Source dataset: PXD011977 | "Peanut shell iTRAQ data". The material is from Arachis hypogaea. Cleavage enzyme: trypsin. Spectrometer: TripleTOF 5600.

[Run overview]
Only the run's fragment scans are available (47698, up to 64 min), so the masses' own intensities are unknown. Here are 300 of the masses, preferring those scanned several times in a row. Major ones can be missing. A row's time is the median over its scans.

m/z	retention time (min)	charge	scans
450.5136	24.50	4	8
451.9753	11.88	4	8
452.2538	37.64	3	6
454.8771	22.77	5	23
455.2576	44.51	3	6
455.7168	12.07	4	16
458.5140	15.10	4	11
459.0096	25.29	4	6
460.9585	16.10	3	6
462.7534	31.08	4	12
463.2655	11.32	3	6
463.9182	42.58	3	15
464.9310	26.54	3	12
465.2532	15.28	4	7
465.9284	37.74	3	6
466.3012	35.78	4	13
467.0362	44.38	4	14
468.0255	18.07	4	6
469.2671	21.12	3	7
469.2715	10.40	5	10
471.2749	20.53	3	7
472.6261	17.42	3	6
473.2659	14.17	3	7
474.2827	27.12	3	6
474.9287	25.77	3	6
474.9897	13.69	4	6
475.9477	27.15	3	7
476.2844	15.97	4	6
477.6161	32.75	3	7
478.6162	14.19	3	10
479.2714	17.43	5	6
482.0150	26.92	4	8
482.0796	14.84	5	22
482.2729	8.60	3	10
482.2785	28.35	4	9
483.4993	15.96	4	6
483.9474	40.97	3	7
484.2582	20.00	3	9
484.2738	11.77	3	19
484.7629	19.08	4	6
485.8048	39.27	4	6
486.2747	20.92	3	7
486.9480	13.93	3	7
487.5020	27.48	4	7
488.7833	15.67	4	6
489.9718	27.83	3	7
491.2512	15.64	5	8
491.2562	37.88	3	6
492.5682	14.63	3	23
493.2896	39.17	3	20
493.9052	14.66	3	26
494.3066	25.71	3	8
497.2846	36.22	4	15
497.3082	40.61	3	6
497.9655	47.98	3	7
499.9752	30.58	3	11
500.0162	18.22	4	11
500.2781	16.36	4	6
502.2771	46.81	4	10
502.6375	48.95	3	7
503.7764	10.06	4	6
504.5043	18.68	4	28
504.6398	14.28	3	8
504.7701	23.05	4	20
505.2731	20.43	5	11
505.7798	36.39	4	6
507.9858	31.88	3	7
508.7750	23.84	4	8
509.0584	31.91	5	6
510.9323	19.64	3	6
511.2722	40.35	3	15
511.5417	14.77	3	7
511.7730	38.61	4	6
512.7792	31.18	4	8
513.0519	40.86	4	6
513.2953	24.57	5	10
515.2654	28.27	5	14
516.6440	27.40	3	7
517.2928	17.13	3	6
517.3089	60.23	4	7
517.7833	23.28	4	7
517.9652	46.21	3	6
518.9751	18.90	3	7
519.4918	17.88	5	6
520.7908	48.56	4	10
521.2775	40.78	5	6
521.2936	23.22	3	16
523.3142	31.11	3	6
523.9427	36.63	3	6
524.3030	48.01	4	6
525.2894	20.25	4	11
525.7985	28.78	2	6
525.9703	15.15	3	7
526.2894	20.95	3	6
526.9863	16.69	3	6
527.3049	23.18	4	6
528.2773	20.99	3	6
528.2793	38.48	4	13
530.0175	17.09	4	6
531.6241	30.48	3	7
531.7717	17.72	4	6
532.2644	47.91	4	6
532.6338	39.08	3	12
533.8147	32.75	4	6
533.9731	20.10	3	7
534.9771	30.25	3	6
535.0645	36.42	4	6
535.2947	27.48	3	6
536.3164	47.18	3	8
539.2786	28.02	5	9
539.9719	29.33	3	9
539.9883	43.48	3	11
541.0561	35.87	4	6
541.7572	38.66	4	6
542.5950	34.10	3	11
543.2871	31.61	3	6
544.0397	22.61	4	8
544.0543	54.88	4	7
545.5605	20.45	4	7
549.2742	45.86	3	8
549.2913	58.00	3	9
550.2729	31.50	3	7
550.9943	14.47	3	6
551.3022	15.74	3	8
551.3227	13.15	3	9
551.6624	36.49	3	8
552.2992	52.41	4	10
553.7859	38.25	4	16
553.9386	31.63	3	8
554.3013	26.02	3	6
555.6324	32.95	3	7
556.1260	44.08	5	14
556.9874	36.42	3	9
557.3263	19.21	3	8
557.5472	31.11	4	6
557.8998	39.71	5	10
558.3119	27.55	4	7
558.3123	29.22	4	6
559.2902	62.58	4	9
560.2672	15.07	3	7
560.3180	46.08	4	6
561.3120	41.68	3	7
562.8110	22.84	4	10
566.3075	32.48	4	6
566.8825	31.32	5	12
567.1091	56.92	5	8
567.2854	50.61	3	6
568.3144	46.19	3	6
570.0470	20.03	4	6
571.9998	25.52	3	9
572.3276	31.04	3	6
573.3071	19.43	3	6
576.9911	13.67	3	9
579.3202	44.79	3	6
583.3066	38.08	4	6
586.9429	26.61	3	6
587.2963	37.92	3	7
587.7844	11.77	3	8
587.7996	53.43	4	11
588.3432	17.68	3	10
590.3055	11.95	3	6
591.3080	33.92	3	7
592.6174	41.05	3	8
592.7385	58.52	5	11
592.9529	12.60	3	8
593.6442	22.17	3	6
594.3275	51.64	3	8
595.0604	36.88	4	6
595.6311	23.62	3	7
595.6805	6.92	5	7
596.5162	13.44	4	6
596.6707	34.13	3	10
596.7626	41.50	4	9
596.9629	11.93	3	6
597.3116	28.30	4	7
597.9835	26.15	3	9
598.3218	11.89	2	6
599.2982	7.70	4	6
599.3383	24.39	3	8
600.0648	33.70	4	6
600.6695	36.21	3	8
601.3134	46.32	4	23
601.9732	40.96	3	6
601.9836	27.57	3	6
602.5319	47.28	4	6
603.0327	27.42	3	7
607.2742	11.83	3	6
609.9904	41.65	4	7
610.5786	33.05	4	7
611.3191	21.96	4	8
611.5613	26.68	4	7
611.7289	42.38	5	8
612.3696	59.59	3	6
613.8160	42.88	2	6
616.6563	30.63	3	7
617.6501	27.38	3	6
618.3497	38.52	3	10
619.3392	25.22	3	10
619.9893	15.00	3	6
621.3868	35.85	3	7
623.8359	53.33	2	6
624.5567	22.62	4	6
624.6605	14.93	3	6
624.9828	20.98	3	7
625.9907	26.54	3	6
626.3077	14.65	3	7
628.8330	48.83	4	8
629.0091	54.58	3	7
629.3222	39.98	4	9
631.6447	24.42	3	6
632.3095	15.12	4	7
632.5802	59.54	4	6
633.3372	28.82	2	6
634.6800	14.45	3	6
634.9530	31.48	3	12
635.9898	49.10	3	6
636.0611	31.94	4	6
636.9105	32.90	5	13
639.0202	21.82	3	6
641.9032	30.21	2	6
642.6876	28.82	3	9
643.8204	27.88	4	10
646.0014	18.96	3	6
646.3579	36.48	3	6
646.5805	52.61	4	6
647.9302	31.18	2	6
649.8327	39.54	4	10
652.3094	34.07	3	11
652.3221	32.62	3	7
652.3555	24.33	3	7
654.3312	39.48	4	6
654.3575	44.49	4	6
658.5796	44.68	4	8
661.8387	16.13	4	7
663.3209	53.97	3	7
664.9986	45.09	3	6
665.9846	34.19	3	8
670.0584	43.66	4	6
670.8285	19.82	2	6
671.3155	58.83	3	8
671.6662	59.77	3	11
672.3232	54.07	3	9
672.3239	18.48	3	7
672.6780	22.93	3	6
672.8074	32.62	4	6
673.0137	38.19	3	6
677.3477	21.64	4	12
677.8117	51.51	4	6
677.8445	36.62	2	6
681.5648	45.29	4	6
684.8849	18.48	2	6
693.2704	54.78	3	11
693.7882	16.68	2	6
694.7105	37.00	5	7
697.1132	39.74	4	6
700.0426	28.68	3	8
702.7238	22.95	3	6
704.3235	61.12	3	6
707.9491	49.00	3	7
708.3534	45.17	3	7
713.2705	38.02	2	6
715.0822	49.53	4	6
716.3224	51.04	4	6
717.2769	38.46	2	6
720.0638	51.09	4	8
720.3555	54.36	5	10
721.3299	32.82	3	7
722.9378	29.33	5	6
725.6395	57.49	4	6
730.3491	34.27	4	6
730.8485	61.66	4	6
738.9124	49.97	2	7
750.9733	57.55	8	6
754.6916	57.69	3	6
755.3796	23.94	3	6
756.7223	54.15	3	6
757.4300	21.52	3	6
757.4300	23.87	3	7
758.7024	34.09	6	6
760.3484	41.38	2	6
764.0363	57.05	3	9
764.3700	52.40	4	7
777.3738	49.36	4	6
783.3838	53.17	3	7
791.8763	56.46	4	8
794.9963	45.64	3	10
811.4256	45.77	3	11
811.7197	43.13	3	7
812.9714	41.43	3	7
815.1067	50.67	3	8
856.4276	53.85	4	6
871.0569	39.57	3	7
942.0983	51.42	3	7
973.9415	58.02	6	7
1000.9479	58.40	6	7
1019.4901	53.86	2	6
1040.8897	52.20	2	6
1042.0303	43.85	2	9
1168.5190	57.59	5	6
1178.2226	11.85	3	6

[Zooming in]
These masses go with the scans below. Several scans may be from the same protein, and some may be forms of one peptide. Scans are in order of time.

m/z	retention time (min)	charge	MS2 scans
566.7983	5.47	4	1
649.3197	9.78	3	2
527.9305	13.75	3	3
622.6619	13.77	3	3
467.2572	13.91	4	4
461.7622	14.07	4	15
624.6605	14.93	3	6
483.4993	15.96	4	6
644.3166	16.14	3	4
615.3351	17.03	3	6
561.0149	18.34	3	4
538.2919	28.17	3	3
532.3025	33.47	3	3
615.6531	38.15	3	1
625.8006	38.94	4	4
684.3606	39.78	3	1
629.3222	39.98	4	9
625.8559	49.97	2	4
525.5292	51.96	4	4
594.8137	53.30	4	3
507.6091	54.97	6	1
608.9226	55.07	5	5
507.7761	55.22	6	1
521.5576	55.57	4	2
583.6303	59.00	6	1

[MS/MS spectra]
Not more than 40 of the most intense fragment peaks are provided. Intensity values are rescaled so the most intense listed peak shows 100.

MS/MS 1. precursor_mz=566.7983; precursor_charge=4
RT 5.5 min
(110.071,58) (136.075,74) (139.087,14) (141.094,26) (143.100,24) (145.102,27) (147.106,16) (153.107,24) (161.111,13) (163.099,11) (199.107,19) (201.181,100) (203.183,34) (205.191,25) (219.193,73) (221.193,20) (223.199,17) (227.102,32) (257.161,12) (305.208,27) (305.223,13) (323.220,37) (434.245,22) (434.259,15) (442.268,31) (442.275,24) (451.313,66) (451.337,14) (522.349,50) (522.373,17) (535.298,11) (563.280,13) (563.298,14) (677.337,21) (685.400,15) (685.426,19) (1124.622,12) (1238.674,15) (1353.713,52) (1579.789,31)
Sequence: [iTRAQ8plex]-EEEK[iTRAQ8plex]NDPEYAK[iTRAQ8plex]
How sure: firm, 99%
Close rivals: none in contention
Protein: Phosphoglycerate kinase (Ahy_B08g090732, A0A444Y0J8)
Ions assigned:
136.075: imm Y
305.208: tag ion
434.259: b1+
451.313: y1+
522.349: y2+
535.298: a2+
563.298: b2+
677.337: b6++
685.426: y3+
1124.622: b4+
1238.674: b5+
1353.713: b6+
1579.789: b8+

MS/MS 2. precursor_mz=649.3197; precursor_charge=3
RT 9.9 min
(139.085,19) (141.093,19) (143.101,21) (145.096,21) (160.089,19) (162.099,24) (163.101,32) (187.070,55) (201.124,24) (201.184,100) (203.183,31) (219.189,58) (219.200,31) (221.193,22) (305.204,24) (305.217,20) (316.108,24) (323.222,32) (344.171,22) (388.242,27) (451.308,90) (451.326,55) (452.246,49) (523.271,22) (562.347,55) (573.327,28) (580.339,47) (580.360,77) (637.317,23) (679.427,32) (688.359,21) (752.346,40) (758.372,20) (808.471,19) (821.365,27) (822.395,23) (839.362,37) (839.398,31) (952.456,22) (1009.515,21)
Sequence: [iTRAQ8plex]-M[Oxidation]ANDSIGEEVEK[iTRAQ8plex]
How sure: firm, 99%
Close rivals: none in contention
Protein: Phosphoglycerate kinase (Ahy_B08g090732, A0A444Y0J8)
Ions assigned:
316.108: int GEE
451.326: y1+
452.246: b1+
523.271: b2+
562.347: y2-H2O+
573.327: b3-CH4SO+
580.360: y2+
637.317: b3+
679.427: y3+
688.359: b4-CH4SO+
752.346: b4+
808.471: y4+
821.365: b5-H2O+
839.398: b5+
952.456: b6+
1009.515: b7+

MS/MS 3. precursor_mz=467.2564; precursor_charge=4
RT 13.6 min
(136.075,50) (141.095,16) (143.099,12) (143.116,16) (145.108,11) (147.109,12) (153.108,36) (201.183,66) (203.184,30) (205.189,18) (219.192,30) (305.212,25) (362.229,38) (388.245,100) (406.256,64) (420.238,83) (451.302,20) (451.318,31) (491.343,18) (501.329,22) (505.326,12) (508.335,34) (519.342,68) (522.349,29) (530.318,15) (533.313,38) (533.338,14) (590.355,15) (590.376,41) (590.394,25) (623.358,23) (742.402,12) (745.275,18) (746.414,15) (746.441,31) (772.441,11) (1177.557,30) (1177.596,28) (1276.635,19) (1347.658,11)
Sequence: [iTRAQ8plex]-TLAVSANYPDGK[iTRAQ8plex], carrying a sodium ion in place of a proton (+21.982 Da) at an undetermined site
How sure: good, 90%
Close rivals: none in contention
Protein: Legume lectin domain-containing protein (Ahy_A09g041451, A0A445BCT0)
Ions assigned:
136.075: imm Y
305.212: tag ion
406.256: b1+
451.318: y1+
491.343: a2+
501.329: b2-H2O+
508.335: y2+
519.342: b2+
590.376: b3+
742.402: y4+
1177.557: y8+
1276.635: y9+
1347.658: y10+

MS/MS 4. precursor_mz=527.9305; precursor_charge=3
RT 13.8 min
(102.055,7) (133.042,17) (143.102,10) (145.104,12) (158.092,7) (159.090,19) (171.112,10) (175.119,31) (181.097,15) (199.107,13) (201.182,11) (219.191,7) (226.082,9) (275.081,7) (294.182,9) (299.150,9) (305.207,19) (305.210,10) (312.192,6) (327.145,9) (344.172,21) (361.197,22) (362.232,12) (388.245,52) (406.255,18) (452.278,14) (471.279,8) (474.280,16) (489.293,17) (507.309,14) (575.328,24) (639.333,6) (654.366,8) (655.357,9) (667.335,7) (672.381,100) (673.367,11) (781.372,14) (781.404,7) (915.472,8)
Sequence: [iTRAQ8plex]-TTC[Carbamidomethyl]NEPTIWR
How sure: firm, 99%
Close rivals: none in contention
Protein: Uncharacterized protein (Ahy_A05g023646, A0A445D4P4)
Ions assigned:
102.055: imm E
133.042: imm C(cam)
158.092: y1-NH3+
159.090: imm W
171.112: int PT-CO
175.119: y1+
181.097: y2++
199.107: int PT
275.081: int C[Carbamidomethyl]N
294.182: int PTI-H2O
305.210: tag ion
312.192: int PTI
344.172: y2-NH3+
361.197: y2+
406.255: b1+
474.280: y3+
489.293: b2-H2O+
507.309: b2+
575.328: y4+
639.333: a3+
654.366: y5-H2O+
655.357: y5-NH3+
667.335: b3+
672.381: y5+
781.372: b4+
915.472: y7+

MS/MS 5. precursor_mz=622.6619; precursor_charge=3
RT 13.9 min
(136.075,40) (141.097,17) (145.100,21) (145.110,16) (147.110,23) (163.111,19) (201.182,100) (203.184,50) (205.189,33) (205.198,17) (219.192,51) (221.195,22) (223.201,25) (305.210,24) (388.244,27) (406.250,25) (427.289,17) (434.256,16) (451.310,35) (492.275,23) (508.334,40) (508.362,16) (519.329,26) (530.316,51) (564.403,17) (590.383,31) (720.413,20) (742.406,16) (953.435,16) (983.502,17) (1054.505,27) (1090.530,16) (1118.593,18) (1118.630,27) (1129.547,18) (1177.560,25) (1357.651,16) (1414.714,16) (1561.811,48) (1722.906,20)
Same neutral mass as scan 3, in a different charge state and at about the same time. The peaks in common include that scan's b1+, b2+, b3+, y1+, y2+, y4+ and y8+.
Sequence: [iTRAQ8plex]-TLAVSANYPDGK[iTRAQ8plex] + a sodium ion in place of a proton (+21.982 Da) (site open)
How sure: good, 90%
Close rivals: none in contention
Protein: Legume lectin domain-containing protein (Ahy_A09g041451, A0A445BCT0)
Ions assigned:
136.075: imm Y
305.210: tag ion
406.250: b1+
451.310: y1+
508.334: y2+
519.329: b2+
590.383: b3+
742.406: y4+
1090.530: y7+
1177.560: y8+

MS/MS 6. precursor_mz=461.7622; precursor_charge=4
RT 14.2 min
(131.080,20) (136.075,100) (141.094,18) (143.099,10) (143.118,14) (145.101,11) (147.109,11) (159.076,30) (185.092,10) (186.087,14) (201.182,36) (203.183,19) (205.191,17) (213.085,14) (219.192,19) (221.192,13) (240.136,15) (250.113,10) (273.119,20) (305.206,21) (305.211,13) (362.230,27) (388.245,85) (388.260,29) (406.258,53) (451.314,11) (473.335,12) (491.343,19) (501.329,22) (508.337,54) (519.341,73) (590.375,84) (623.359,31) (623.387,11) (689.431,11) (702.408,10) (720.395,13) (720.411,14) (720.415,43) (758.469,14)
Compared with scan 5, this peptide measures about 21.94 Da lighter. Recurring here: scan 5's b1+, b2+, b3+, y1+ and y2+.
Sequence: [iTRAQ8plex]-TLAVSANYPDGK[iTRAQ8plex]
How sure: firm, 99%
Close rivals: none in contention
Protein: Legume lectin domain-containing protein (Ahy_A09g041451, A0A445BCT0)
Ions assigned:
131.080: int SA-CO
136.075: imm Y
159.076: int SA
185.092: int PD-CO
186.087: int AN
213.085: int PD
273.119: int SAN
305.211: tag ion
406.258: b1+
451.314: y1+
491.343: a2+
501.329: b2-H2O+
508.337: y2+
519.341: b2+
590.375: b3+
623.359: y3+
702.408: y4-H2O+
720.415: y4+
758.469: b5-H2O+

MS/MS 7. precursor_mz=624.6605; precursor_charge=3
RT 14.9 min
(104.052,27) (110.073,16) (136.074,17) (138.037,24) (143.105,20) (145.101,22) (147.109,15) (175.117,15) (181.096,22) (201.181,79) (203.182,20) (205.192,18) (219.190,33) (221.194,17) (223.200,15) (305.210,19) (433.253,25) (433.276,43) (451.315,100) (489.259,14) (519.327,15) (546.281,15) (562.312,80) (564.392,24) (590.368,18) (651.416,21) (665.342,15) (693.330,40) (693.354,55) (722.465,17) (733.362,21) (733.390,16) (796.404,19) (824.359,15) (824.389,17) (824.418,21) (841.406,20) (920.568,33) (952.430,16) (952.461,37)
Sequence: [iTRAQ8plex]-QEMMQPTASIK[iTRAQ8plex]
How sure: firm, 99%
Close rivals: none in contention
Protein: Cysteine synthase (Ahy_B04g072149, A0A444ZMJ6)
Ions assigned:
104.052: imm M
305.210: tag ion
433.276: b1+
451.315: y1+
562.312: b2+
564.392: y2+
651.416: y3+
665.342: a3+
693.354: b3+
722.465: y4+
796.404: a4+
824.389: b4+
920.568: y6+
952.461: b5+

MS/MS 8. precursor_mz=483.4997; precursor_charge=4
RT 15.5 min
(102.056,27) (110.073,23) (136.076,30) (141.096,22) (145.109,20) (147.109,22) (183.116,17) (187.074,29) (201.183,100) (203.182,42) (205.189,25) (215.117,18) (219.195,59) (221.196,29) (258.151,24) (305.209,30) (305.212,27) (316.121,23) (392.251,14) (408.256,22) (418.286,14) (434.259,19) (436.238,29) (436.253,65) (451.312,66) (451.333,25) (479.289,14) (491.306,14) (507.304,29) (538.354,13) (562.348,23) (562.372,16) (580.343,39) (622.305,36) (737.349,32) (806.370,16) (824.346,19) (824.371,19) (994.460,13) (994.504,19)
Sequence: [iTRAQ8plex]-MAN[Deamidated]DSIGEEVEK[iTRAQ8plex]
How sure: firm, 98%
Close rivals: none in contention
Protein: Phosphoglycerate kinase (Ahy_B08g090732, A0A444Y0J8)
Ions assigned:
102.056: imm E
305.209: tag ion
408.256: a1+
436.253: b1+
451.312: y1+
479.289: a2+
507.304: b2+
562.348: y2-H2O+
580.343: y2+
622.305: b3+
737.349: b4+
806.370: b5-H2O+
824.371: b5+
994.460: b7+
994.504: y6+

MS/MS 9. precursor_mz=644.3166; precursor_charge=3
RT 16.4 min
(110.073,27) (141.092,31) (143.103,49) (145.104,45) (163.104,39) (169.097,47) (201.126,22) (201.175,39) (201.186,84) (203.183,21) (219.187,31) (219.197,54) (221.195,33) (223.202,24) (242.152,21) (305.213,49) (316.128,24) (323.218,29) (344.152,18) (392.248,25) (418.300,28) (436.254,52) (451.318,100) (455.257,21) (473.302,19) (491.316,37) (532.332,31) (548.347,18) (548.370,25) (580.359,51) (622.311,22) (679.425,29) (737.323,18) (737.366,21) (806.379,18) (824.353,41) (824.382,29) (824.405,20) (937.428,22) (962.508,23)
Same neutral mass as scan 8, in a different charge state. The peaks in common include scan 8's b1+, b3+, b5+ and y1+.
Sequence: [iTRAQ8plex]-MAN[Deamidated]DSIGEEVEK[iTRAQ8plex]
How sure: firm, 98%
Close rivals: none in contention
Protein: Phosphoglycerate kinase (Ahy_B08g090732, A0A444Y0J8)
Ions assigned:
305.213: tag ion
436.254: b1+
451.318: y1+
580.359: y2+
622.311: b3+
679.425: y3+
737.323: b4+
806.379: b5-H2O+
824.382: b5+
937.428: b6+

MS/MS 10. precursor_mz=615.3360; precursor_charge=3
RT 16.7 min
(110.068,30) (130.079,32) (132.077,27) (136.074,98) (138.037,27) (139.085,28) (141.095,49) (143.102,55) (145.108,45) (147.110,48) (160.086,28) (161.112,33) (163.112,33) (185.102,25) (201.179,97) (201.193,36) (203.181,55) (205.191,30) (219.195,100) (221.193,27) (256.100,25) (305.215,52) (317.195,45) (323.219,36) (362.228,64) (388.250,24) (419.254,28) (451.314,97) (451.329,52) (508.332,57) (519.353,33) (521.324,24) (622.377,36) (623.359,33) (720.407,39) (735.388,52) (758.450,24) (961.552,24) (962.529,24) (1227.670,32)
The same neutral mass as scan 6, at another charge, but 2 min later. The peaks in common include scan 6's y1+, y2+, y3+ and y4+.
Sequence: [iTRAQ8plex]-TLAVSANYPDGK[iTRAQ8plex]
How sure: firm, 99%
Close rivals: none in contention
Protein: Legume lectin domain-containing protein (Ahy_A09g041451, A0A445BCT0)
Ions assigned:
136.074: imm Y
451.314: y1+
508.332: y2+
623.359: y3+
720.407: y4+
758.450: b5-H2O+
961.552: b7+

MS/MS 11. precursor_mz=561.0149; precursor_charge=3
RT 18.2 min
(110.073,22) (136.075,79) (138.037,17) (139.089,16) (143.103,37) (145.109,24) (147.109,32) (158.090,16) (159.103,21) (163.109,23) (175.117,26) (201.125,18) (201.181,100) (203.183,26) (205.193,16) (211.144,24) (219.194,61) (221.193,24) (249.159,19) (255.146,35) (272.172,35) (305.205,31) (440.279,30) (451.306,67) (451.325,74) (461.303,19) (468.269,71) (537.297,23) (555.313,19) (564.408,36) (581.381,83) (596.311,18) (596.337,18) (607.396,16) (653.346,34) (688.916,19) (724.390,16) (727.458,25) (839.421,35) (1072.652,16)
Sequence: [iTRAQ8plex]-YSLK[iTRAQ8plex]PLVPR
How sure: firm, 99%
Close rivals: none in contention
Protein: Phosphoglycerate kinase (Ahy_B08g090732, A0A444Y0J8)
Ions assigned:
136.075: imm Y
158.090: y1-NH3+
175.117: y1+
255.146: y2-NH3+
272.172: y2+
440.279: a1+
468.269: b1+
537.297: b2-H2O+
555.313: b2+
581.381: y5+
607.396: y8++

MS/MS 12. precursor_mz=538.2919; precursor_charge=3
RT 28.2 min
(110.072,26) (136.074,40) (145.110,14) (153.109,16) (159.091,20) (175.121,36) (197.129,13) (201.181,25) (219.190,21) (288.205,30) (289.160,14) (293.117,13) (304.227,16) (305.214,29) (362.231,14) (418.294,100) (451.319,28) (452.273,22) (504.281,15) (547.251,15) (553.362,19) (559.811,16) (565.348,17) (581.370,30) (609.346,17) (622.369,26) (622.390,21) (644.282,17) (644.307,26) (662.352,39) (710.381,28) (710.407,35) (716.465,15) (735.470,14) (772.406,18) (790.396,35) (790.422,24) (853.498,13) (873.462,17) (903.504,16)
Sequence: [iTRAQ8plex]-LYEIGAGTSEIR
How sure: firm, 99%
Close rivals: none in contention
Protein: Isovaleryl-CoA dehydrogenase, mitochondrial (Ahy_B03g068491, A0A445A9V4)
Ions assigned:
136.074: imm Y
175.121: y1+
288.205: y2+
293.117: int YE
305.214: tag ion
418.294: b1+
504.281: y4+
553.362: a2+
581.370: b2+
662.352: y6+
710.407: b3+
772.406: y8-H2O+
790.396: y8+
903.504: y9+

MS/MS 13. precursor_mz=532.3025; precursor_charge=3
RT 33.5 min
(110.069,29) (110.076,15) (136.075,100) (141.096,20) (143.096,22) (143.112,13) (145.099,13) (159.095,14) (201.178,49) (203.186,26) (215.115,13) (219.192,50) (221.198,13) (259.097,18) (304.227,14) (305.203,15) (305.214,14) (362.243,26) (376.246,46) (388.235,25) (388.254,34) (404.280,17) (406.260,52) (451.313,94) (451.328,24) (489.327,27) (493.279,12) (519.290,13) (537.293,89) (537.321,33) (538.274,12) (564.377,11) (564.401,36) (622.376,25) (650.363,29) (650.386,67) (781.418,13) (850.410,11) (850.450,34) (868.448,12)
Sequence: [iTRAQ8plex]-TMIMSYIK[iTRAQ8plex]
How sure: firm, 99%
Close rivals: none in contention
Protein: Dynamin-related protein 3A (Ahy_B10g101201, A0A444WZ08)
Ions assigned:
136.075: imm Y
305.214: tag ion
406.260: b1+
451.313: y1+
519.290: b2-H2O+
537.293: b2+
564.401: y2+
622.376: a3+
650.386: b3+
781.418: b4+
850.450: b5-H2O+
868.448: b5+

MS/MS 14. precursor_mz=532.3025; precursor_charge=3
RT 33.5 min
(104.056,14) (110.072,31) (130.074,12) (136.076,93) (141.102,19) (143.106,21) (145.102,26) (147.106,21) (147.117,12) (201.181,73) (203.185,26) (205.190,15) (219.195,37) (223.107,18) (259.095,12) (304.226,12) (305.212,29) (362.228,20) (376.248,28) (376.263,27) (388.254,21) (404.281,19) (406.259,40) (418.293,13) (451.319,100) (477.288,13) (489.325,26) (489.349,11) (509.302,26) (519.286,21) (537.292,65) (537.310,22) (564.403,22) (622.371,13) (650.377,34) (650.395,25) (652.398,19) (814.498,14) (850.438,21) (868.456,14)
The same precursor as scan 13 and at about the same time. Recurring here: scan 13's b1+, b2+, b3+, b5+, y1+ and y2+.
Sequence: [iTRAQ8plex]-TMIMSYIK[iTRAQ8plex]
How sure: firm, 99%
Close rivals: none in contention
Protein: Dynamin-related protein 3A (Ahy_B10g101201, A0A444WZ08)
Ions assigned:
136.076: imm Y
305.212: tag ion
406.259: b1+
451.319: y1+
509.302: a2+
519.286: b2-H2O+
537.292: b2+
564.403: y2+
650.377: b3+
814.498: y4+
850.438: b5-H2O+
868.456: b5+

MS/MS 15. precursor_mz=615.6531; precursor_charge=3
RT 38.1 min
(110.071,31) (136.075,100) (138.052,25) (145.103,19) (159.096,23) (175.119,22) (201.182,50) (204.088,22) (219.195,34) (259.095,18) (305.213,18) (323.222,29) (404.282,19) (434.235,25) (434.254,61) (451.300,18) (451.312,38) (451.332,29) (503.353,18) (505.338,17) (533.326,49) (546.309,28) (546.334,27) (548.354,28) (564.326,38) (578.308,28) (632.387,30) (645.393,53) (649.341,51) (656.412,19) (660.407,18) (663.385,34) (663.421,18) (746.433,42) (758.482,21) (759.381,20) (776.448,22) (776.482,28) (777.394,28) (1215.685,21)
Sequence: [iTRAQ8plex]-SATVLYEQAANAFR
How sure: firm, 99%
Close rivals: none in contention
Protein: Gamma-soluble NSF attachment protein (Ahy_A03g013493, A0A445DVJ3)
Ions assigned:
136.075: imm Y
175.119: y1+
305.213: tag ion
546.309: b3-H2O+
564.326: b3+
578.308: y5+
645.393: b4-H2O+
649.341: y6+
663.385: b4+
758.482: b5-H2O+
776.482: b5+
777.394: y7+

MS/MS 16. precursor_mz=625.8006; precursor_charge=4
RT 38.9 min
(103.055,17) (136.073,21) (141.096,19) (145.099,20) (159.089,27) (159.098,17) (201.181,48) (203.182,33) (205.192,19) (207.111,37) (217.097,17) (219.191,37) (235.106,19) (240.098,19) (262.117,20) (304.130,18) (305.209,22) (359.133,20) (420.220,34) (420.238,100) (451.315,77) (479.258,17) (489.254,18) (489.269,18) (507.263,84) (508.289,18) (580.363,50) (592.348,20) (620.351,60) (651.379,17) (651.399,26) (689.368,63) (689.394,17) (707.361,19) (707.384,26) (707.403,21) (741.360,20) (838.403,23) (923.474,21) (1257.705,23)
Sequence: [iTRAQ8plex]-DSLSFSFNNFEQEAEK[iTRAQ8plex]
How sure: good, 90%
Close rivals: none in contention
Protein: Legume lectin domain-containing protein (Ahy_A09g041451, A0A445BCT0)
Ions assigned:
207.111: int SF-CO
217.097: int SF-H2O
235.106: int SF
262.117: int FN
305.209: tag ion
420.238: b1+
451.315: y1+
489.254: b2-H2O+
507.263: b2+
580.363: y2+
592.348: a3+
620.351: b3+
651.399: y3+
689.368: b4-H2O+
707.384: b4+
923.474: b6-H2O+

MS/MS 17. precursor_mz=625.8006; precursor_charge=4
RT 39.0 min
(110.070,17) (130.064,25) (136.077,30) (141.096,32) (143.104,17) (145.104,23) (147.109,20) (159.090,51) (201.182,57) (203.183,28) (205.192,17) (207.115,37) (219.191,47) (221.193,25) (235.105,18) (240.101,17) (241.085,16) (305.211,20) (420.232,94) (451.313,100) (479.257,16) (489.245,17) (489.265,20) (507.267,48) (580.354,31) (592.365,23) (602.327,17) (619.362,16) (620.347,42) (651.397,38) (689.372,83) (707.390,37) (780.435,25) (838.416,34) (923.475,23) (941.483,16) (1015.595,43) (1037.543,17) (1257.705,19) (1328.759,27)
Same precursor as scan 16 and at about the same time. The peaks in common include that scan's b1+, b2+, b3+, b4+, y1+, y2+ and y3+.
Sequence: [iTRAQ8plex]-DSLSFSFNNFEQEAEK[iTRAQ8plex]
How sure: firm, 99%
Close rivals: none in contention
Protein: Legume lectin domain-containing protein (Ahy_A09g041451, A0A445BCT0)
Ions assigned:
207.115: int SF-CO
235.105: int SF
305.211: tag ion
420.232: b1+
451.313: y1+
489.265: b2-H2O+
507.267: b2+
580.354: y2+
592.365: a3+
602.327: b3-H2O+
620.347: b3+
651.397: y3+
689.372: b4-H2O+
707.390: b4+
780.435: y4+
923.475: b6-H2O+
941.483: b6+
1037.543: y6+

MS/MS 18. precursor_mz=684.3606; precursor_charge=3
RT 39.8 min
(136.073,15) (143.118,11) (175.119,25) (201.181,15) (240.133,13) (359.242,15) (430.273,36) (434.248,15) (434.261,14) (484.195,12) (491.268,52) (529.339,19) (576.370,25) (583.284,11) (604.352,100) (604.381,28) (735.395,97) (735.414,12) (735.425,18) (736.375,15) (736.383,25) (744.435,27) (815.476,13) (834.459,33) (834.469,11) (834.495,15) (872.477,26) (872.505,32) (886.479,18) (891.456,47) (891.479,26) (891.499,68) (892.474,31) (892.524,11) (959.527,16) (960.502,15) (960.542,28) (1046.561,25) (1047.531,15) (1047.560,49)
Sequence: [iTRAQ8plex]-EGLMVGISSGANTVAALR with an M+1 precursor
How sure: fair, 80%
Close rivals: anything else - speculative, 20%
Protein: Cysteine synthase (Ahy_B04g072149, A0A444ZMJ6), if the peptide is right
Ions assigned:
175.119: y1+
359.242: y3+
430.273: y4+
434.261: b1+
491.268: b2+
529.339: y5+
576.370: a3+
604.352: b3+
735.395: b4+
744.435: y7+
815.476: y8+
834.469: b5+
872.505: y9+
891.499: b6+
959.527: y10+
960.542: y10+ 13C
1046.561: y11+
1047.560: y11+ 13C

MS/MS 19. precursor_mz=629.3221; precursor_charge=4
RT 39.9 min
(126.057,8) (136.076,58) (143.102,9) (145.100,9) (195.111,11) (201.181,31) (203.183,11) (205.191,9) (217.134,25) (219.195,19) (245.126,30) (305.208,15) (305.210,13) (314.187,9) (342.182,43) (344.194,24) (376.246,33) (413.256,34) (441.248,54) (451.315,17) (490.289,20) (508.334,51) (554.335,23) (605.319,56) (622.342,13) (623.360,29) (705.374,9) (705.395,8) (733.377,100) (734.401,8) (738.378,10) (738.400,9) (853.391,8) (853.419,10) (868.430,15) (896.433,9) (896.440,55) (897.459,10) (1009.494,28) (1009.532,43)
Sequence: [iTRAQ8plex]-ANDQYLPPFVIVDDN[Deamidated]GK[iTRAQ8plex]
How sure: firm, 99%
Close rivals: none in contention
Protein: 2,3-bisphosphoglycerate-independent phosphoglycerate mutase (Ahy_A04g018609, A0A445DE35)
Ions assigned:
136.076: imm Y
195.111: int PP
217.134: int PF-CO
245.126: int PF
305.210: tag ion
342.182: int PPF
344.194: int PFV
376.246: b1+
441.248: int PPFV
451.315: y1+
490.289: b2+
508.334: y2+
554.335: int PPFVI
605.319: b3+
623.360: y3+
705.374: a4+
733.377: b4+
738.400: y4+
853.419: y5+
896.440: b5+
1009.532: b6+

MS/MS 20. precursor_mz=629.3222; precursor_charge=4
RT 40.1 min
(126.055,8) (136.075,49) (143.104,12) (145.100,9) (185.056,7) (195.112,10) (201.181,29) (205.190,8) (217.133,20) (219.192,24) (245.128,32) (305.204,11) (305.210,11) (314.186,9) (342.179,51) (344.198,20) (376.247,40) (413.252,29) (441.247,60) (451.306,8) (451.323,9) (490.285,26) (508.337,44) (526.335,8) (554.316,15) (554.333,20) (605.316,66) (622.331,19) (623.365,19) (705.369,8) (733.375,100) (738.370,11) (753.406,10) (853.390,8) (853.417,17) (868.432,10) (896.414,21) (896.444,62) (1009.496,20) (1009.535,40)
Same precursor as scan 19 and at about the same time. The peaks in common include that scan's b3+, b4+, b5+, b6+, y1+, y2+, y3+ and y5+.
Sequence: [iTRAQ8plex]-ANDQYLPPFVIVDDN[Deamidated]GK[iTRAQ8plex]
How sure: firm, 99%
Close rivals: none in contention
Protein: 2,3-bisphosphoglycerate-independent phosphoglycerate mutase (Ahy_A04g018609, A0A445DE35)
Ions assigned:
136.075: imm Y
195.112: int PP
217.133: int PF-CO
245.128: int PF
305.210: tag ion
342.179: int PPF
344.198: int PFV
376.247: b1+
441.247: int PPFV
451.323: y1+
490.285: b2+
508.337: y2+
554.333: int PPFVI
605.316: b3+
623.365: y3+
733.375: b4+
753.406: y11++
853.417: y5+
868.432: a5+
896.444: b5+
1009.535: b6+

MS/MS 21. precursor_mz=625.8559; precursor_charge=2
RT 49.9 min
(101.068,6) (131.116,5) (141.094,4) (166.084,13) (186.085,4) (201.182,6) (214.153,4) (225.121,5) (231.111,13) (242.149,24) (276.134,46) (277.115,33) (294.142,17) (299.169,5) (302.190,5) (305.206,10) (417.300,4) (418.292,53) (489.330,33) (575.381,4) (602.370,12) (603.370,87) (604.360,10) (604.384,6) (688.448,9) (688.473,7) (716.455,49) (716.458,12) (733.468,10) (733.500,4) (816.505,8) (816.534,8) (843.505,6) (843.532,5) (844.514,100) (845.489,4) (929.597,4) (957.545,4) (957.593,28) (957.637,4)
Sequence: [iTRAQ8plex]-LANLQIQF
How sure: firm, 99%
Close rivals: none in contention
Protein: Legume lectin domain-containing protein (Ahy_A09g041451, A0A445BCT0)
Ions assigned:
101.068: imm Q
166.084: y1+
186.085: int AN
214.153: int LQ-CO
242.149: int LQ
276.134: y2-H2O+
277.115: y2-NH3+
294.142: y2+
299.169: int ANL
305.206: tag ion
418.292: b1+
489.330: b2+
575.381: a3+
603.370: b3+
688.448: a4+
716.458: b4+
816.505: a5+
844.514: b5+
929.597: a6+
957.593: b6+

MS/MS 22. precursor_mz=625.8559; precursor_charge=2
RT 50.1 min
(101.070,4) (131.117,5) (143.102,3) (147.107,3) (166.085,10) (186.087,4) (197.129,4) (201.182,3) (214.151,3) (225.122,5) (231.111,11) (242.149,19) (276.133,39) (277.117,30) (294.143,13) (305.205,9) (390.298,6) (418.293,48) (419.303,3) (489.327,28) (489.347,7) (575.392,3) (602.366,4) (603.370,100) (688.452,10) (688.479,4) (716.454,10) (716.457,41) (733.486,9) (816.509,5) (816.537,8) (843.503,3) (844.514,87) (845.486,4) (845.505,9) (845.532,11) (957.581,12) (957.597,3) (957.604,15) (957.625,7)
Same precursor as scan 21 and at about the same time. The peaks in common include scan 21's b1+, b2+, b3+, b4+, b5+, b6+, y1+ and y2+.
Sequence: [iTRAQ8plex]-LANLQIQF
How sure: firm, 99%
Close rivals: none in contention
Protein: Legume lectin domain-containing protein (Ahy_A09g041451, A0A445BCT0)
Ions assigned:
101.070: imm Q
166.085: y1+
186.087: int AN
214.151: int LQ-CO
242.149: int LQ
276.133: y2-H2O+
277.117: y2-NH3+
294.143: y2+
305.205: tag ion
390.298: a1+
418.293: b1+
419.303: b1+ 13C
489.327: b2+
603.370: b3+
688.452: a4+
716.457: b4+
816.509: a5+
844.514: b5+
845.505: b5+ 13C
957.604: b6+

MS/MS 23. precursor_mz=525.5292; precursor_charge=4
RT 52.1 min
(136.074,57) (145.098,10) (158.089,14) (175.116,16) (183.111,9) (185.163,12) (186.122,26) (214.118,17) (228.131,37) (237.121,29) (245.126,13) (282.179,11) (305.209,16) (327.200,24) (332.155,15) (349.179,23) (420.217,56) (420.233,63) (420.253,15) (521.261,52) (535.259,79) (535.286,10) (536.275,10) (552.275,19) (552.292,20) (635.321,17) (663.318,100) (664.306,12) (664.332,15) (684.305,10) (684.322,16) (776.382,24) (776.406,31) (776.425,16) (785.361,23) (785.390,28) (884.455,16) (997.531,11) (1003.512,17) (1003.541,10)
Sequence: [iTRAQ8plex]-DDQILNVLVTYTASSR
How sure: firm, 99%
Close rivals: none in contention
Protein: Legume lectin domain-containing protein (Ahy_A09g041451, A0A445BCT0)
Ions assigned:
136.074: imm Y
158.089: y1-NH3+
175.116: y1+
186.122: int NV-CO
214.118: int NV
228.131: int LN
245.126: y2-NH3+
305.209: tag ion
327.200: int LNV
332.155: y3-NH3+
349.179: y3+
420.217: y4+
420.233: b1+
521.261: y5+
535.259: b2+
635.321: a3+
663.318: b3+
664.332: b3+ 13C
684.322: y6+
776.406: b4+
785.390: y7+
884.455: y8+
997.531: y9+
1003.541: b6+

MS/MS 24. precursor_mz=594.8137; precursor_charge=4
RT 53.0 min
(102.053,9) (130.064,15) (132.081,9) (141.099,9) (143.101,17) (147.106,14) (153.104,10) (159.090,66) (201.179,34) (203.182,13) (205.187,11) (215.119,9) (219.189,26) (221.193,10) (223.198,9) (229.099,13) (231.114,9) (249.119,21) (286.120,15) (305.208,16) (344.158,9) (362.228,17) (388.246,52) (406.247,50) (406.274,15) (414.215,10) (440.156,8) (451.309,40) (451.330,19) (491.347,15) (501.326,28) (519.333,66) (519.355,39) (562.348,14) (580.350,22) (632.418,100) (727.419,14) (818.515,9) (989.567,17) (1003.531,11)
Sequence: [iTRAQ8plex]-TIIWNGPMGVFEFEK[iTRAQ8plex]
How sure: firm, 99%
Close rivals: none in contention
Protein: Phosphoglycerate kinase (Ahy_B08g090732, A0A444Y0J8)
Ions assigned:
102.053: imm E
159.090: imm W
229.099: int PM
286.120: int GPM
305.208: tag ion
406.247: b1+
451.309: y1+
491.347: a2+
501.326: b2-H2O+
519.355: b2+
562.348: y2-H2O+
580.350: y2+
632.418: b3+
727.419: y3+
818.515: b4+
989.567: b6+
1003.531: y5+

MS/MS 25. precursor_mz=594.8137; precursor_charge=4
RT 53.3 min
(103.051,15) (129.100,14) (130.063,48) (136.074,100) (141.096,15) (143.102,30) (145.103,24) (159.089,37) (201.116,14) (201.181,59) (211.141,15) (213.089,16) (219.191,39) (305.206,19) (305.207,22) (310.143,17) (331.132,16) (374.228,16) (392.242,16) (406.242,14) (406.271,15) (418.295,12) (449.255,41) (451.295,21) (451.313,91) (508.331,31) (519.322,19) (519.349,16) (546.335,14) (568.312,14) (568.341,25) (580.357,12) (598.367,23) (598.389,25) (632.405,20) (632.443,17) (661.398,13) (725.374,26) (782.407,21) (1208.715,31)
The same precursor as scan 24 and at about the same time. Recurring here: scan 24's b2+, y1+ and y2+.
Sequence: [iTRAQ8plex]-TIIWNGPMGVFEFEK[iTRAQ8plex]
How sure: good, 90%
Close rivals: none in contention
Protein: Phosphoglycerate kinase (Ahy_B08g090732, A0A444Y0J8)
Ions assigned:
159.089: imm W
406.271: b1+
451.313: y1+
519.349: b2+
580.357: y2+
632.443: b3+

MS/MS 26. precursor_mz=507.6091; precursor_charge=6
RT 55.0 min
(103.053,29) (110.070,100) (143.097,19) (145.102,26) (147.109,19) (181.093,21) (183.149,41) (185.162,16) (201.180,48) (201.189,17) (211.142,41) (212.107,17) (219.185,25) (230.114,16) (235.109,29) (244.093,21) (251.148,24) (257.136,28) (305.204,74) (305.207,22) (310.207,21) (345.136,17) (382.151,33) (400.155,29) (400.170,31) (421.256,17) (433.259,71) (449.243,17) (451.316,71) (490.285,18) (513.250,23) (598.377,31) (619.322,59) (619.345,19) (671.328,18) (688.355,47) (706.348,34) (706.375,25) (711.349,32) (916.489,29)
Sequence: [iTRAQ8plex]-QGESPLVLTQDFPTLHFDIFK[iTRAQ8plex]
How sure: good, 90%
Close rivals: none in contention
Protein: Uncharacterized protein (Ahy_A05g023777, A0A445D4P0)
Ions assigned:
110.070: imm H
305.207: tag ion
310.207: int PLV
345.136: int TQD
400.155: int HFD
433.259: b1+
449.243: int PTLH
451.316: y1+
490.285: b2+
598.377: y2+
619.345: b3+
688.355: b4-H2O+
706.375: b4+
916.489: b6+

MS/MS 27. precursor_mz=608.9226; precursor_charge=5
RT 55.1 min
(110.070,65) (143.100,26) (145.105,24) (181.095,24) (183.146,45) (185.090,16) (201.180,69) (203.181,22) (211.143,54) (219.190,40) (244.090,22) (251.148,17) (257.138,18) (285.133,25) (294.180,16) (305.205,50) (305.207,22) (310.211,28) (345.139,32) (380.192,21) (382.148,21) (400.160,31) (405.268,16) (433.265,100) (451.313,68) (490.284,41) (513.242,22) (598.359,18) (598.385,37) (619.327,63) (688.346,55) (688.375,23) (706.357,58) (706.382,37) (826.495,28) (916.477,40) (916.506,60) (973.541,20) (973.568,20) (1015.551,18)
Same neutral mass as scan 26, in a different charge state and at about the same time. Shared peaks include that scan's b1+, b2+, b6+, y1+ and y2+.
Sequence: [iTRAQ8plex]-QGESPLVLTQDFPTLHFDIFK[iTRAQ8plex]
How sure: firm, 99%
Close rivals: none in contention
Protein: Uncharacterized protein (Ahy_A05g023777, A0A445D4P0)
Ions assigned:
110.070: imm H
183.146: int PL-CO
185.090: int SP
211.143: int PL
244.090: int QD
251.148: int LH
257.138: int HF-CO
285.133: int HF
305.207: tag ion
310.211: int PLV
345.139: int TQD
400.160: int HFD
405.268: a1+
433.265: b1+
451.313: y1+
490.284: b2+
513.242: int LHFD
598.385: y2+
619.327: b3+
688.346: b4-H2O+
706.357: b4+
826.495: y4+
916.506: b6+
973.568: y5+
1015.551: b7+

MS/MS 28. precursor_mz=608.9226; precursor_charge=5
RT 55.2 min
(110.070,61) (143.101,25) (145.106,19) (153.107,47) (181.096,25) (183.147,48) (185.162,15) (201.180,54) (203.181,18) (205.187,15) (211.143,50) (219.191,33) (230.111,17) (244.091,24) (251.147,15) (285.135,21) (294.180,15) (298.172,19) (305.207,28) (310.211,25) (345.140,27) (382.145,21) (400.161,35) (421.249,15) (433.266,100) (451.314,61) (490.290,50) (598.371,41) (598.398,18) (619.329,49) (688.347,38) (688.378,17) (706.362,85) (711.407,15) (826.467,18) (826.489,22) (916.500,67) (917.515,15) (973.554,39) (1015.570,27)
The same precursor as scan 27 and at about the same time. The peaks in common include scan 27's b3+, b4+, b6+, b7+, y1+, y2+, y4+ and y5+.
Sequence: [iTRAQ8plex]-QGESPLVLTQDFPTLHFDIFK[iTRAQ8plex]
How sure: firm, 99%
Close rivals: none in contention
Protein: Uncharacterized protein (Ahy_A05g023777, A0A445D4P0)
Ions assigned:
110.070: imm H
183.147: int PL-CO
211.143: int PL
230.111: int TQ
244.091: int QD
251.147: int LH
285.135: int HF
298.172: int SPL
305.207: tag ion
310.211: int PLV
345.140: int TQD
400.161: int HFD
433.266: b1+
451.314: y1+
490.290: b2+
598.371: y2+
619.329: b3+
688.347: b4-H2O+
706.362: b4+
711.407: y9++
826.489: y4+
916.500: b6+
917.515: b6+ 13C
973.554: y5+
1015.570: b7+

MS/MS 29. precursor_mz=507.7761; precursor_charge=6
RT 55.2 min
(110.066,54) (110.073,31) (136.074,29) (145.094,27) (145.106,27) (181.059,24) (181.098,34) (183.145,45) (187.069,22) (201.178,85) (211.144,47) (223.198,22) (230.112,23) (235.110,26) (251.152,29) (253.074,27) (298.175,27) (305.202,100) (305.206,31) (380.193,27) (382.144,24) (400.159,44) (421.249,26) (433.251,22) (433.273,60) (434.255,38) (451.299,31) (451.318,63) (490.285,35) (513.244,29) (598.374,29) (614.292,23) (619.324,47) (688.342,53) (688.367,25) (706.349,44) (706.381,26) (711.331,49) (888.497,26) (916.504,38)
Sequence: [iTRAQ8plex]-QGESPLVLTQDFPTLHFDIFK[iTRAQ8plex] with an M+1 precursor
How sure: good, 85%
Close rivals: anything else - speculative, 15%
Protein: Uncharacterized protein (Ahy_A05g023777, A0A445D4P0)
Ions assigned:
110.073: imm H
298.175: int SPL
400.159: int HFD
433.273: b1+
451.318: y1+
490.285: b2+
513.244: int LHFD
598.374: y2+
619.324: b3+
688.367: b4-H2O+
706.381: b4+
888.497: a6+
916.504: b6+

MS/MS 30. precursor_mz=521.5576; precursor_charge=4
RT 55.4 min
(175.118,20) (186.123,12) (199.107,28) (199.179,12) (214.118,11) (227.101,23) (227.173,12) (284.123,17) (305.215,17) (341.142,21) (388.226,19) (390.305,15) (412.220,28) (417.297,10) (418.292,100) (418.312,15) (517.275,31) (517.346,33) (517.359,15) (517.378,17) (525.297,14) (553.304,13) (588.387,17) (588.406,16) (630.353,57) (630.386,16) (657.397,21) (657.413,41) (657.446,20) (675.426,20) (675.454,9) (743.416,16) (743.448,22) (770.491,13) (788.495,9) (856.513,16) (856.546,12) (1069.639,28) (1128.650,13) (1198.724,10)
Sequence: [iTRAQ8plex]-LVASLPEGGVLLLENVR
How sure: firm, 99%
Close rivals: none in contention
Protein: Phosphoglycerate kinase (Ahy_B08g090732, A0A444Y0J8)
Ions assigned:
175.118: y1+
186.123: int NV-CO
199.107: int PE-CO
199.179: int LL-CO
214.118: int NV
227.101: int PE
227.173: int LL
284.123: int PEG
305.215: tag ion
341.142: int PEGG
388.226: y3+
390.305: a1+
418.292: b1+
517.275: y4+
517.359: b2+
588.406: b3+
630.353: y5+
657.413: b4-H2O+
675.426: b4+
743.448: y6+
770.491: b5-H2O+
788.495: b5+
856.513: y7+
1069.639: y10+
1128.650: b9+

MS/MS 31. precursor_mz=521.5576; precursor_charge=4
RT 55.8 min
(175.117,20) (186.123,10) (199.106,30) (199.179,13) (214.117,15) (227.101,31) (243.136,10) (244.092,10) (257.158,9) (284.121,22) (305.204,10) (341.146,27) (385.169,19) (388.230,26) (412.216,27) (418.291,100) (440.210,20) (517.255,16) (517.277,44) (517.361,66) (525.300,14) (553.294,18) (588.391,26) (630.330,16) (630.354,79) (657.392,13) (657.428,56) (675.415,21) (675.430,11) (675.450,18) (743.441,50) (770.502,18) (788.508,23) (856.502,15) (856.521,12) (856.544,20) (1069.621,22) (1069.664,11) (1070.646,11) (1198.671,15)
The same precursor as scan 30 and at about the same time. Recurring here: that scan's b5+, y1+, y3+, y4+, y5+, y6+, y7+ and y10+.
Sequence: [iTRAQ8plex]-LVASLPEGGVLLLENVR
How sure: firm, 99%
Close rivals: none in contention
Protein: Phosphoglycerate kinase (Ahy_B08g090732, A0A444Y0J8)
Ions assigned:
175.117: y1+
186.123: int NV-CO
199.106: int PE-CO
214.117: int NV
227.101: int PE
243.136: int LE
244.092: int EN
257.158: y2-NH3+
284.121: int PEG
341.146: int PEGG
388.230: y3+
418.291: b1+
440.210: int PEGGV
517.277: y4+
517.361: b2+
553.294: int PEGGVL
588.391: b3+
630.354: y5+
657.428: b4-H2O+
675.430: b4+
743.441: y6+
770.502: b5-H2O+
788.508: b5+
856.521: y7+
1069.621: y10+
1198.671: y11+

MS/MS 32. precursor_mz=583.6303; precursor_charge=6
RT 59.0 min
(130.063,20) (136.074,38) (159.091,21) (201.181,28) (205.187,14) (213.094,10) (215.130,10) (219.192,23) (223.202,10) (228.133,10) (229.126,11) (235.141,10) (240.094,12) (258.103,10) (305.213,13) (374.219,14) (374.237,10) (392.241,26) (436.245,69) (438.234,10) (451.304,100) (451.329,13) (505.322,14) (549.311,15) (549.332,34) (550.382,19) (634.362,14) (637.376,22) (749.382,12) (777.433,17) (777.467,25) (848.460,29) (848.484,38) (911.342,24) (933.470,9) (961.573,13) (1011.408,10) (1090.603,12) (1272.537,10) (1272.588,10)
Sequence: [iTRAQ8plex]-MILDAIEQVGGIYVVTADHGNAEDMVK[iTRAQ8plex]
How sure: good, 90%
Close rivals: none in contention
Protein: 2,3-bisphosphoglycerate-independent phosphoglycerate mutase (Ahy_A04g018609, A0A445DE35)
Ions assigned:
136.074: imm Y
228.133: int GGI
305.213: tag ion
436.245: b1+
451.329: y1+
549.332: b2+
550.382: y2+
777.433: b4+
848.484: b5+
961.573: b6+
1090.603: b7+

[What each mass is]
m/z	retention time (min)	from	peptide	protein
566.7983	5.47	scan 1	[iTRAQ8plex]-EEEK[iTRAQ8plex]NDPEYAK[iTRAQ8plex]	Phosphoglycerate kinase (A0A444Y0J8)
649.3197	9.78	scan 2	[iTRAQ8plex]-M[Oxidation]ANDSIGEEVEK[iTRAQ8plex]	Phosphoglycerate kinase (A0A444Y0J8)
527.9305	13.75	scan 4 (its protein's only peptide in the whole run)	[iTRAQ8plex]-TTC[Carbamidomethyl]NEPTIWR	Uncharacterized protein (A0A445D4P4) (rests on one peptide)
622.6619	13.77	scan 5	[iTRAQ8plex]-TLAVSANYPDGK[iTRAQ8plex] with a sodium ion in place of a proton (+21.982 Da) (unlocalised)	Legume lectin domain-containing protein (A0A445BCT0)
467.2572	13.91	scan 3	[iTRAQ8plex]-TLAVSANYPDGK[iTRAQ8plex] + a sodium ion in place of a proton (+21.982 Da) (site open)	Legume lectin domain-containing protein (A0A445BCT0)
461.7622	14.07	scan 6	[iTRAQ8plex]-TLAVSANYPDGK[iTRAQ8plex]	Legume lectin domain-containing protein (A0A445BCT0)
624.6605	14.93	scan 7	[iTRAQ8plex]-QEMMQPTASIK[iTRAQ8plex]	Cysteine synthase (A0A444ZMJ6)
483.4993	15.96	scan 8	[iTRAQ8plex]-MAN[Deamidated]DSIGEEVEK[iTRAQ8plex]	Phosphoglycerate kinase (A0A444Y0J8)
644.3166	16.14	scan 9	[iTRAQ8plex]-MAN[Deamidated]DSIGEEVEK[iTRAQ8plex]	Phosphoglycerate kinase (A0A444Y0J8)
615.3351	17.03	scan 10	[iTRAQ8plex]-TLAVSANYPDGK[iTRAQ8plex]	Legume lectin domain-containing protein (A0A445BCT0)
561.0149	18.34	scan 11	[iTRAQ8plex]-YSLK[iTRAQ8plex]PLVPR	Phosphoglycerate kinase (A0A444Y0J8)
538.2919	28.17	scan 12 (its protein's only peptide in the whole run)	[iTRAQ8plex]-LYEIGAGTSEIR	Isovaleryl-CoA dehydrogenase, mitochondrial (A0A445A9V4) (rests on one peptide)
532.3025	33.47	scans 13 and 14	[iTRAQ8plex]-TMIMSYIK[iTRAQ8plex]	Dynamin-related protein 3A (A0A444WZ08)
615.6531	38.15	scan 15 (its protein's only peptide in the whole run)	[iTRAQ8plex]-SATVLYEQAANAFR	Gamma-soluble NSF attachment protein (A0A445DVJ3) (rests on one peptide)
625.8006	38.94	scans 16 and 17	[iTRAQ8plex]-DSLSFSFNNFEQEAEK[iTRAQ8plex]	Legume lectin domain-containing protein (A0A445BCT0)
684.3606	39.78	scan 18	[iTRAQ8plex]-EGLMVGISSGANTVAALR with an M+1 precursor (uncertain)	Cysteine synthase (A0A444ZMJ6), if the peptide is right
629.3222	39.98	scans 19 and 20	[iTRAQ8plex]-ANDQYLPPFVIVDDN[Deamidated]GK[iTRAQ8plex]	2,3-bisphosphoglycerate-independent phosphoglycerate mutase (A0A445DE35)
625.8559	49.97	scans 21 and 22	[iTRAQ8plex]-LANLQIQF	Legume lectin domain-containing protein (A0A445BCT0)
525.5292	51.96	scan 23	[iTRAQ8plex]-DDQILNVLVTYTASSR	Legume lectin domain-containing protein (A0A445BCT0)
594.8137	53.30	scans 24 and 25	[iTRAQ8plex]-TIIWNGPMGVFEFEK[iTRAQ8plex]	Phosphoglycerate kinase (A0A444Y0J8)
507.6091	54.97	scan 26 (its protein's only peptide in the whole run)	[iTRAQ8plex]-QGESPLVLTQDFPTLHFDIFK[iTRAQ8plex]	Uncharacterized protein (A0A445D4P0) (rests on one peptide)
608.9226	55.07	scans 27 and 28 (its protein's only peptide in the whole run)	[iTRAQ8plex]-QGESPLVLTQDFPTLHFDIFK[iTRAQ8plex]	Uncharacterized protein (A0A445D4P0) (rests on one peptide)
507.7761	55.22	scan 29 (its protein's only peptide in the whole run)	[iTRAQ8plex]-QGESPLVLTQDFPTLHFDIFK[iTRAQ8plex] with an M+1 precursor	Uncharacterized protein (A0A445D4P0) (rests on one peptide)
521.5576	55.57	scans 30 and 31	[iTRAQ8plex]-LVASLPEGGVLLLENVR	Phosphoglycerate kinase (A0A444Y0J8)
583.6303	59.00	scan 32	[iTRAQ8plex]-MILDAIEQVGGIYVVTADHGNAEDMVK[iTRAQ8plex]	2,3-bisphosphoglycerate-independent phosphoglycerate mutase (A0A445DE35)

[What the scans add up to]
- Scans 1, 2, 8, 9, 11, 24, 25, 30 and 31: 5 peptides of Phosphoglycerate kinase (Ahy_B08g090732, A0A444Y0J8). These scans cover residues 75-83, 94-122, 126-136 and 344-358 of its 428 residues.
- Scans 3, 5, 6, 10, 16, 17, 21, 22 and 23: 4 peptides of Legume lectin domain-containing protein (Ahy_A09g041451, A0A445BCT0). These scans cover residues 26-41, 87-94 and 188-215 of its 278 residues.
- Scans 19, 20 and 32: 2 peptides of 2,3-bisphosphoglycerate-independent phosphoglycerate mutase (Ahy_A04g018609, A0A445DE35). These scans cover residues 254-270 and 455-481 of its 560 residues.